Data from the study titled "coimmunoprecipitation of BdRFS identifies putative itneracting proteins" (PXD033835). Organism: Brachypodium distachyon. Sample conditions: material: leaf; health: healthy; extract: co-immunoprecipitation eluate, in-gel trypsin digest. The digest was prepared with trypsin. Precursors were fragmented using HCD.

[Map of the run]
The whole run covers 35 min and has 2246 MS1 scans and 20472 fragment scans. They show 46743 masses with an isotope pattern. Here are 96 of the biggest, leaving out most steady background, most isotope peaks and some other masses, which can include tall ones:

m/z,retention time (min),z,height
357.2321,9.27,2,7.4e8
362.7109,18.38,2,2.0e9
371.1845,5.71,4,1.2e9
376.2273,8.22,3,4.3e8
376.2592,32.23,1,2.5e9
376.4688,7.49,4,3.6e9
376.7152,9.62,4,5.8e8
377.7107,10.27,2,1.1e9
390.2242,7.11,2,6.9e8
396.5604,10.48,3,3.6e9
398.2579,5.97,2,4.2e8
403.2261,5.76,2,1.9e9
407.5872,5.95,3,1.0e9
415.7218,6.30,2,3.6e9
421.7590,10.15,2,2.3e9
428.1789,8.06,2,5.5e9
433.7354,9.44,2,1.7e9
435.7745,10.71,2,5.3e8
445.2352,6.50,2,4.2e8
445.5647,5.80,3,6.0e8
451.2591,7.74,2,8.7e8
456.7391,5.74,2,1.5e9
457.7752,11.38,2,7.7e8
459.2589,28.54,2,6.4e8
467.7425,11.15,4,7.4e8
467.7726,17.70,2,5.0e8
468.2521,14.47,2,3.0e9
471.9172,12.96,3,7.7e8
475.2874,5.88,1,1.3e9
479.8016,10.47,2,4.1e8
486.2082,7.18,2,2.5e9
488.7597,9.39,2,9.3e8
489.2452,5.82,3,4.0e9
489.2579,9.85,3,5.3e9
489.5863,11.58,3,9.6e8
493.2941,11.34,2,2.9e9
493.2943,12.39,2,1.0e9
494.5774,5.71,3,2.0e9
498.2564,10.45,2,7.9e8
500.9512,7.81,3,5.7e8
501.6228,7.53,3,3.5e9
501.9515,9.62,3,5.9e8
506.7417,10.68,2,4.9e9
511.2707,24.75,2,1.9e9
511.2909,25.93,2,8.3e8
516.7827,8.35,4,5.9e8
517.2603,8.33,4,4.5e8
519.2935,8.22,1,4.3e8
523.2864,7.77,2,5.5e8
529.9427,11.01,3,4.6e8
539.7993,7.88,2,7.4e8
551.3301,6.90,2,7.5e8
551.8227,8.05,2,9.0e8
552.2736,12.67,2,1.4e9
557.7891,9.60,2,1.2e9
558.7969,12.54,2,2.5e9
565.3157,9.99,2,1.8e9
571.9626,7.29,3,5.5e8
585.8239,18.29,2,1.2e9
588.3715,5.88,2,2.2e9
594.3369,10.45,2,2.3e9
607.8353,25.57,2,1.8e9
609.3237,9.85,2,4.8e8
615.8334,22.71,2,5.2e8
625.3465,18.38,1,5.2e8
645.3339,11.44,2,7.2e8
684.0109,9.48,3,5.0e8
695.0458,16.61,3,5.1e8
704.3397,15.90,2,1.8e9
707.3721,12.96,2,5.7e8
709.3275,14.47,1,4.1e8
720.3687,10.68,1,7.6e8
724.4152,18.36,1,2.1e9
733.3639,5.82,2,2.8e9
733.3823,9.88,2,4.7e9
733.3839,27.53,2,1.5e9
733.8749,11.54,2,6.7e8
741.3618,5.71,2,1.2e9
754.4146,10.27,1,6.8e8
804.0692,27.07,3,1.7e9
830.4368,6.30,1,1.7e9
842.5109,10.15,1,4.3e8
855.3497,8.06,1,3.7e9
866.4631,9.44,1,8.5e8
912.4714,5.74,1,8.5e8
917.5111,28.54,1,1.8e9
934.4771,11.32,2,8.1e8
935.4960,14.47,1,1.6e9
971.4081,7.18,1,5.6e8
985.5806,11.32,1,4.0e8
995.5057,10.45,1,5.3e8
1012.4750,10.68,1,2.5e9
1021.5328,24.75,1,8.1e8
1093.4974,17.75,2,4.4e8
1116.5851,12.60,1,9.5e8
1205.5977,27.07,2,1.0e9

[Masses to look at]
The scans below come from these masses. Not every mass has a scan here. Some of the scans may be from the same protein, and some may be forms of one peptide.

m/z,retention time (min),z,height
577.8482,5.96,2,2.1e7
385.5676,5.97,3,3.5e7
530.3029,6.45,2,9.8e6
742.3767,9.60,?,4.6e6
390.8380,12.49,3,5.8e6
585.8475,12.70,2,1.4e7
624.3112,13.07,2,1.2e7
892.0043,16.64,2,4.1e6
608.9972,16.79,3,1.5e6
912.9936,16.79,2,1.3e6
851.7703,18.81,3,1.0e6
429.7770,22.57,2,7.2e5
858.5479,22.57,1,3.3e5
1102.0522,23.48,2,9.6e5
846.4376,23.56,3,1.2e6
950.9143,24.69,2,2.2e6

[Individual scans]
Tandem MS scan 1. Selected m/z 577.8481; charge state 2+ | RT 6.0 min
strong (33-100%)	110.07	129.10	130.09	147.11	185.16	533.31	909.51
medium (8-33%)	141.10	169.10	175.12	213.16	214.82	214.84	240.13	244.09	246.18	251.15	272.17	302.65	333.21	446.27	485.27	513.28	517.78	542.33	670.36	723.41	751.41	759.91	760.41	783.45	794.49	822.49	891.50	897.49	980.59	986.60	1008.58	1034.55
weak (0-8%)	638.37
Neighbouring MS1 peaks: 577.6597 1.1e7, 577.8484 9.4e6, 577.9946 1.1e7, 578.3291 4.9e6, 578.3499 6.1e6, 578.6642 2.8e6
Peak annotations: 147.11 y1, 246.18 y2, 333.21 y3, 986.60 y9, 542.33 y10^2+, 169.10 b2, 513.28 b5, 723.41 b7, 822.49 b8, 909.51 b9, 1008.58 b10, 129.10 y1-H2O, 130.09 y1-NH3, 891.50 b9-H2O, 141.10 a2, 794.49 a8, 980.59 a10
Shortlist:
* APSTRPLVSVK [firm]

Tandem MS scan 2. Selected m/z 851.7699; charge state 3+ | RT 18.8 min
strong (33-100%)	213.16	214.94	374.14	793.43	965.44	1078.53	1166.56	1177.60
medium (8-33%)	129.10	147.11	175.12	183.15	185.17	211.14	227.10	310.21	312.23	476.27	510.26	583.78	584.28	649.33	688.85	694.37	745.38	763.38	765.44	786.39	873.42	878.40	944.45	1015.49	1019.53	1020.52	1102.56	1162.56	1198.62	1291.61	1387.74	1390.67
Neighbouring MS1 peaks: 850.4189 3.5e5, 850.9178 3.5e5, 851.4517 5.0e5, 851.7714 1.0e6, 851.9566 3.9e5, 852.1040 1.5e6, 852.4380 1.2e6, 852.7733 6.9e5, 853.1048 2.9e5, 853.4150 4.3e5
Peak annotations: 147.11 y1, 476.27 y4, 763.38 y7, 878.40 y8, 965.44 y9, 1078.53 y10, 1177.60 y11, 1387.74 y13, 694.37 b6, 793.43 b7, 1019.53 b9, 510.26 b9^2+, 1166.56 b10, 583.78 b10^2+, 688.85 b12^2+, 129.10 y1-H2O, 745.38 y7-H2O, 1102.56 b10-CH4SO, 765.44 a7, 183.15 PL-CO internal, 185.17 LV-CO internal, 211.14 PL internal, 213.16 LV internal, 227.10 PE internal, 310.21 PLV internal, 374.14 PEM[+15.9949] internal
Shortlist:
* GHRIETVPEM[+15.9949]PLVISDSAESIEK [firm]

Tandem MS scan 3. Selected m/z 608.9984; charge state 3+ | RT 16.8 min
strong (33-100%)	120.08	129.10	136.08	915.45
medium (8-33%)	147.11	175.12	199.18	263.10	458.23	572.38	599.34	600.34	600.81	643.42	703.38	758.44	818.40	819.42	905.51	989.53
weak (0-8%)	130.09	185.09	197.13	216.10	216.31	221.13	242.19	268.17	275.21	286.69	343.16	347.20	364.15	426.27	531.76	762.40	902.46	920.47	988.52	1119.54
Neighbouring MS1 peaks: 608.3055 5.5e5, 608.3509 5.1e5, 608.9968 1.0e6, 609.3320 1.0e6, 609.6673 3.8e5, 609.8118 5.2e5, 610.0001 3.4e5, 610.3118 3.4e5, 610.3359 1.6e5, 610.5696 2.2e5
Peak annotations: 147.11 y1, 275.21 y2, 572.38 y5, 286.69 y5^2+, 643.42 y6, 758.44 y7, 905.51 y8, 242.19 b2, 599.34 b5, 762.40 b6, 819.42 b7, 920.47 b8, 129.10 y1-H2O, 130.09 y1-NH3, 989.53 y9-NH3, 902.46 b8-H2O, 185.09 PS internal, 263.10 FD internal, 364.15 TFD internal, 426.27 PSLK internal, 120.08 imm(F), 136.08 imm(Y)
Shortlist:
* KLEEVYGTFDAPSLKK [firm]

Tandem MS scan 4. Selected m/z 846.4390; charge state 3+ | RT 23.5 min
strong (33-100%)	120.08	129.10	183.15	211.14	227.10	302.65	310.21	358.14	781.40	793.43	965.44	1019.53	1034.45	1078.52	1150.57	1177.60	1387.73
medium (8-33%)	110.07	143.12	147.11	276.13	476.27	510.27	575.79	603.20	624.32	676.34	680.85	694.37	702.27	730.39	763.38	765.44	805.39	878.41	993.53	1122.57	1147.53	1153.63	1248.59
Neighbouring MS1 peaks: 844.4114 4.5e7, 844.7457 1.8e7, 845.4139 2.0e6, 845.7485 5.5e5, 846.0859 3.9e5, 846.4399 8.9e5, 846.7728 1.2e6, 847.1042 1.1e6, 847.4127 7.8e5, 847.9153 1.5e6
Compared with scan 2, this peptide measures about 15.99 Da lighter. The peaks in common include scan 2's y1, y4, y7, y8, y9, y10, y11 and y13. Shifted by that mass, divided by the ion's charge: scan 2's b10 to 1150.57, b10^2+ to 575.79, b12^2+ to 680.85.
Peak annotations: 147.11 y1, 476.27 y4, 676.34 y6, 763.38 y7, 878.41 y8, 965.44 y9, 1078.52 y10, 1177.60 y11, 1387.73 y13, 694.37 b6, 793.43 b7, 1019.53 b9, 510.27 b9^2+, 1150.57 b10, 575.79 b10^2+, 624.32 b11^2+, 680.85 b12^2+, 730.39 b13^2+, 129.10 y1-H2O, 1122.57 b21-H2O^2+, 765.44 a7, 183.15 PL-CO internal, 211.14 PL internal, 227.10 PE internal, 310.21 PLV internal, 358.14 PEM internal, 110.07 imm(H)
Shortlist:
* GHRIETVPEMPLVISDSAESIEK [firm]

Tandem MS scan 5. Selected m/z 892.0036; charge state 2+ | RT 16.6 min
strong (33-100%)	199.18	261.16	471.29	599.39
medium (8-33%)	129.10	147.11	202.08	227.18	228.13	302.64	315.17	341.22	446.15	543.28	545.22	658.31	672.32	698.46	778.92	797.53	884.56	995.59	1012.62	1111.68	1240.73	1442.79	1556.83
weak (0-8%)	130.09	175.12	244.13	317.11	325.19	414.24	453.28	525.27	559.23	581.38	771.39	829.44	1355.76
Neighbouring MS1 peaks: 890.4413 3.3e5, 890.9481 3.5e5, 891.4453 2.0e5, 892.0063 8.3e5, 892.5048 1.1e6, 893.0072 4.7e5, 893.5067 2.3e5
Peak annotations: 147.11 y1, 261.16 y2, 471.29 y4, 599.39 y5, 698.46 y6, 797.53 y7, 884.56 y8, 1012.62 y9, 1111.68 y10, 1240.73 y11, 1355.76 y12, 1442.79 y13, 1556.83 y14, 778.92 y14^2+, 227.18 b2, 341.22 b3, 543.28 b5, 672.32 b6, 771.39 b7, 129.10 y1-H2O, 130.09 y1-NH3, 244.13 y2-NH3, 453.28 y4-H2O, 995.59 y9-NH3, 525.27 b5-H2O, 199.18 a2, 202.08 NS internal, 228.13 IN internal, 315.17 INS internal, 317.11 NSD internal, 325.19 PIN internal, 414.24 VQSV internal, 446.15 NSDE internal
Shortlist:
* IINSDEVQSVVKPINK [tentative]
* LINSDEVQSVVKPINK [tentative]
Mass alone cannot separate the I and L versions.

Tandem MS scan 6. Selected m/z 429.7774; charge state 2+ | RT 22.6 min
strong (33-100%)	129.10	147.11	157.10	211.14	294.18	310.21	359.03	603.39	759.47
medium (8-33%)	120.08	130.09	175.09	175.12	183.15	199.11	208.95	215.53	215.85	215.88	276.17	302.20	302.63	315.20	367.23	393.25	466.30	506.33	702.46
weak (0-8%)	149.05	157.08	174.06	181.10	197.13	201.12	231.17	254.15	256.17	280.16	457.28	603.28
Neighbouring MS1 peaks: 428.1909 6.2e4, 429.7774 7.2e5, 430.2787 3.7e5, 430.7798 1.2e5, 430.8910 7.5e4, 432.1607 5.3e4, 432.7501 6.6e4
Peak annotations: 147.11 y1, 294.18 y2, 393.25 y3, 506.33 y4, 603.39 y5, 302.20 y5^2+, 702.46 y6, 759.47 y7, 157.10 b2, 256.17 b3, 466.30 b5, 130.09 y1-NH3, 276.17 y2-H2O, 129.10 a2, 183.15 PL-CO internal, 197.13 VP internal, 211.14 PL internal, 254.15 GVP internal, 310.21 VPL internal, 367.23 GVPL internal, 457.28 PLVF internal, 120.08 imm(F)
Shortlist:
* VGVPLVFK [firm]

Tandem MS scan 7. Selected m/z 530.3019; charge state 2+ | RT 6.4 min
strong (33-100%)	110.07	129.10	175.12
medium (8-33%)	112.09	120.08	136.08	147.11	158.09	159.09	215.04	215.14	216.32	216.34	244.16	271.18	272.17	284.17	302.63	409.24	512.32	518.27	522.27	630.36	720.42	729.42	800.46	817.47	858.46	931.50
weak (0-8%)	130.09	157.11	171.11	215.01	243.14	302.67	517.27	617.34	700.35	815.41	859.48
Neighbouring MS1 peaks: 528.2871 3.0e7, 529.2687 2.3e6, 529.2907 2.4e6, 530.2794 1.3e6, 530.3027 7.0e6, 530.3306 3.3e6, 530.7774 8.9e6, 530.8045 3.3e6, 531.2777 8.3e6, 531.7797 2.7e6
Peak annotations: 175.12 y1, 517.27 y5, 630.36 y6, 729.42 y7, 800.46 y8, 931.50 y9, 272.17 b5^2+, 157.11 y1-H2O, 158.09 y1-NH3, 112.09 imm(R-NH3)
Shortlist:
* KMAVLAEAAR [firm]

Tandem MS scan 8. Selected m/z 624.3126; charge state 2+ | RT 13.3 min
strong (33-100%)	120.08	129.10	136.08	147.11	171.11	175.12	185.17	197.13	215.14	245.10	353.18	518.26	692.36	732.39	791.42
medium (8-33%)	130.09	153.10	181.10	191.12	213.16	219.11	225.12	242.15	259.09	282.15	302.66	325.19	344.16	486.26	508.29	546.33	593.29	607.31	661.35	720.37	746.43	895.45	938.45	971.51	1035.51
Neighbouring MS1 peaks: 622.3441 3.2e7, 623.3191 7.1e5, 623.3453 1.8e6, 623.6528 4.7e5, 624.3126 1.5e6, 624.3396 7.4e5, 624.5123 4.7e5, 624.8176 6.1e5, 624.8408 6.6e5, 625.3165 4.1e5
Peak annotations: 147.11 y1, 546.33 y5, 661.35 y6, 732.39 y7, 895.45 y8, 225.12 b2, 282.15 b3, 353.18 b4, 129.10 y1-H2O, 130.09 y1-NH3, 197.13 a2, 325.19 a4, 242.15 IGA internal, 136.08 imm(Y)
Shortlist:
* [-17.0265]-QIGAYADAEKAK [tentative]
* [-17.0265]-QLGAYADAEKAK [tentative]
Mass alone cannot separate the I and L versions.

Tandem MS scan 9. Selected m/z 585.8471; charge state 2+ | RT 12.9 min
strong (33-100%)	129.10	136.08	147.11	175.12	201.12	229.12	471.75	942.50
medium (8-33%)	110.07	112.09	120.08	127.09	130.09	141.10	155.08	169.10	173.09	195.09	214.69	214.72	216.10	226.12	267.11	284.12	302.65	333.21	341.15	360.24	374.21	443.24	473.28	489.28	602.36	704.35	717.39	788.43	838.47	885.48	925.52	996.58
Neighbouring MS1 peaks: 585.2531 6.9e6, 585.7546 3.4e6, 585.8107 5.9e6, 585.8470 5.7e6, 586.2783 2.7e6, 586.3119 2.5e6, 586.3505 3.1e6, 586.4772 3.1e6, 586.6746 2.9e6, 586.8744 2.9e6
Peak annotations: 147.11 y1, 333.21 y3, 838.47 b8, 925.52 b9, 129.10 y1-H2O, 130.09 y1-NH3, 284.12 b3-H2O, 112.09 imm(R-NH3)
Shortlist:
* [+42.0106]-ATSARPLVSVK [tentative]

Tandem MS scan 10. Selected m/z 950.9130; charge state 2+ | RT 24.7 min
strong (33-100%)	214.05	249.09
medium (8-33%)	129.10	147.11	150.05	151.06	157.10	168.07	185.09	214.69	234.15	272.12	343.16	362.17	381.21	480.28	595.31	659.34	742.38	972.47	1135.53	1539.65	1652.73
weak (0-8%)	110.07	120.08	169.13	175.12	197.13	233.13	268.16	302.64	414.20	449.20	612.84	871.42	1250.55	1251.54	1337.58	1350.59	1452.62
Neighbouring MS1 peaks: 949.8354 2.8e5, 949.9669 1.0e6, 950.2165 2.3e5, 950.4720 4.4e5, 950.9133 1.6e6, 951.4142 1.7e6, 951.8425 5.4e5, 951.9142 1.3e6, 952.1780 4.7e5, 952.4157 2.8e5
Peak annotations: 147.11 y1, 234.15 y2, 381.21 y3, 480.28 y4, 595.31 y5, 742.38 y6, 871.42 y7, 972.47 y8, 1135.53 y9, 1250.55 y10, 1337.58 y11, 1452.62 y12, 1539.65 y13, 1652.73 y14, 249.09 b2, 362.17 b3, 449.20 b4, 129.10 y1-H2O, 185.09 b2-CH4SO, 120.08 imm(F), 1251.54 y10 isotope
Shortlist:
* TM[+15.9949]ISDSDYTEFDVFSK [firm]

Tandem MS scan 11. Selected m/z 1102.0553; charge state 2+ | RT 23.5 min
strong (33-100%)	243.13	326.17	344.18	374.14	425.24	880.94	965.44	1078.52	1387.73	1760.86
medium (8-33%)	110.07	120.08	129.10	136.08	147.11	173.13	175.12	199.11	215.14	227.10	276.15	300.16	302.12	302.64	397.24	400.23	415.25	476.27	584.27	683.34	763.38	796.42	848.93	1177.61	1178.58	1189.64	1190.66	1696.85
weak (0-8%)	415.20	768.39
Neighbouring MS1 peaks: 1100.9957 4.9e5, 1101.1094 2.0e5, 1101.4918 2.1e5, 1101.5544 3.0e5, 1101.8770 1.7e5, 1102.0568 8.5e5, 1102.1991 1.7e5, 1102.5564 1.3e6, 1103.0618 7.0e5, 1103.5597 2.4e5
Relative to scan 2, the neutral mass is about 350.19 Da lighter. Shared peaks include scan 2's y1, y4, y7, y9, y10 and y13. Shifted by that mass: that scan's b6 to 344.18 (b3 here).
Peak annotations: 147.11 y1, 276.15 y2, 476.27 y4, 763.38 y7, 965.44 y9, 1078.52 y10, 1387.73 y13, 1760.86 y16, 880.94 y16^2+, 243.13 b2, 344.18 b3, 129.10 y1-H2O, 848.93 y16-CH4SO^2+, 326.17 b3-H2O, 425.24 b4-H2O, 215.14 a2, 199.11 PE-CO internal, 227.10 PE internal, 374.14 PEM[+15.9949] internal, 584.27 PEM[+15.9949]PL internal, 683.34 PEM[+15.9949]PLV internal
Shortlist:
* IETVPEM[+15.9949]PLVISDSAESIEK [firm]

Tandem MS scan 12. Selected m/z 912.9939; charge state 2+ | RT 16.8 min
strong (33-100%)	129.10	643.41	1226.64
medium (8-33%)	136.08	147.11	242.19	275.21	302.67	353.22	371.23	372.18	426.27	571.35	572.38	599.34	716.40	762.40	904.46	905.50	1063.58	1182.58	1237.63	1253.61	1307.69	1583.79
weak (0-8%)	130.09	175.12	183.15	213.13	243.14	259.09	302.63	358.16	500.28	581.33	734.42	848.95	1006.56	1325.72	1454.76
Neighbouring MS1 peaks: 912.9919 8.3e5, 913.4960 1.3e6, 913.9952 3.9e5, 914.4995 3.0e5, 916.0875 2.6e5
The same neutral mass as scan 3, at another charge and at about the same time. The peaks in common include scan 3's b2, b5, b6, y1, y2, y5, y6 and y8.
Peak annotations: 147.11 y1, 275.21 y2, 572.38 y5, 643.41 y6, 905.50 y8, 1006.56 y9, 1063.58 y10, 1226.64 y11, 1325.72 y12, 1454.76 y13, 1583.79 y14, 848.95 y15^2+, 242.19 b2, 371.23 b3, 500.28 b4, 599.34 b5, 762.40 b6, 1182.58 b10, 1253.61 b11, 129.10 y1-H2O, 130.09 y1-NH3, 1307.69 y12-H2O, 353.22 b3-H2O, 581.33 b5-H2O, 571.35 a5, 243.14 LE internal, 259.09 EE internal, 358.16 EEV internal, 372.18 LEE internal, 426.27 PSLK internal, 136.08 imm(Y)
Shortlist:
* KLEEVYGTFDAPSLKK [firm]

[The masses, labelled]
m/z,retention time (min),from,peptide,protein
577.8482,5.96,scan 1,APSTRPLVSVK,Large ribosomal subunit protein uL4 C-terminal domain-containing protein (I1H339)
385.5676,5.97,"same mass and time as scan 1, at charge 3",APSTRPLVSVK,Large ribosomal subunit protein uL4 C-terminal domain-containing protein (I1H339)
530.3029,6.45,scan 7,KMAVLAEAAR,a variant or close relative of Large ribosomal subunit protein uL4 C-terminal domain-containing protein (I1H339)
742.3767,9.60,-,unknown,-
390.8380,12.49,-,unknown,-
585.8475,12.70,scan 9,[+42.0106]-ATSARPLVSVK (uncertain),"a variant or close relative of Large ribosomal subunit protein uL4 C-terminal domain-containing protein (I1H339), if the peptide is right"
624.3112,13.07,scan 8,[-17.0265]-QIGAYADAEKAK (I or L uncertain),Large ribosomal subunit protein uL4 C-terminal domain-containing protein (I1H339)
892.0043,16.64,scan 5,IINSDEVQSVVKPINK (I or L uncertain),Large ribosomal subunit protein uL4 C-terminal domain-containing protein (I1H339)
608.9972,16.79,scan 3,KLEEVYGTFDAPSLKK,Large ribosomal subunit protein uL4 C-terminal domain-containing protein (I1H339)
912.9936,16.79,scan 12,KLEEVYGTFDAPSLKK,Large ribosomal subunit protein uL4 C-terminal domain-containing protein (I1H339)
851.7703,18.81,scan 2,GHRIETVPEM[+15.9949]PLVISDSAESIEK,Large ribosomal subunit protein uL4 C-terminal domain-containing protein (I1H339)
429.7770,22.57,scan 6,VGVPLVFK,3-deoxy-8-phosphooctulonate synthase (I1ITK2)
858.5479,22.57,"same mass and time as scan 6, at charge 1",VGVPLVFK,3-deoxy-8-phosphooctulonate synthase (I1ITK2)
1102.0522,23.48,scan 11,IETVPEM[+15.9949]PLVISDSAESIEK,Large ribosomal subunit protein uL4 C-terminal domain-containing protein (I1H339)
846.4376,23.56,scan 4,GHRIETVPEMPLVISDSAESIEK,Large ribosomal subunit protein uL4 C-terminal domain-containing protein (I1H339)
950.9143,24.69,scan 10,TM[+15.9949]ISDSDYTEFDVFSK,Large ribosomal subunit protein uL4 C-terminal domain-containing protein (I1H339)

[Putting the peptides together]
- Scans 1, 2, 3, 4, 5, 7, 8, 10, 11 and 12: 8 peptides of Large ribosomal subunit protein uL4 C-terminal domain-containing protein (LOC100835137, I1H339) or of its close relatives. Scan 9 may belong here too.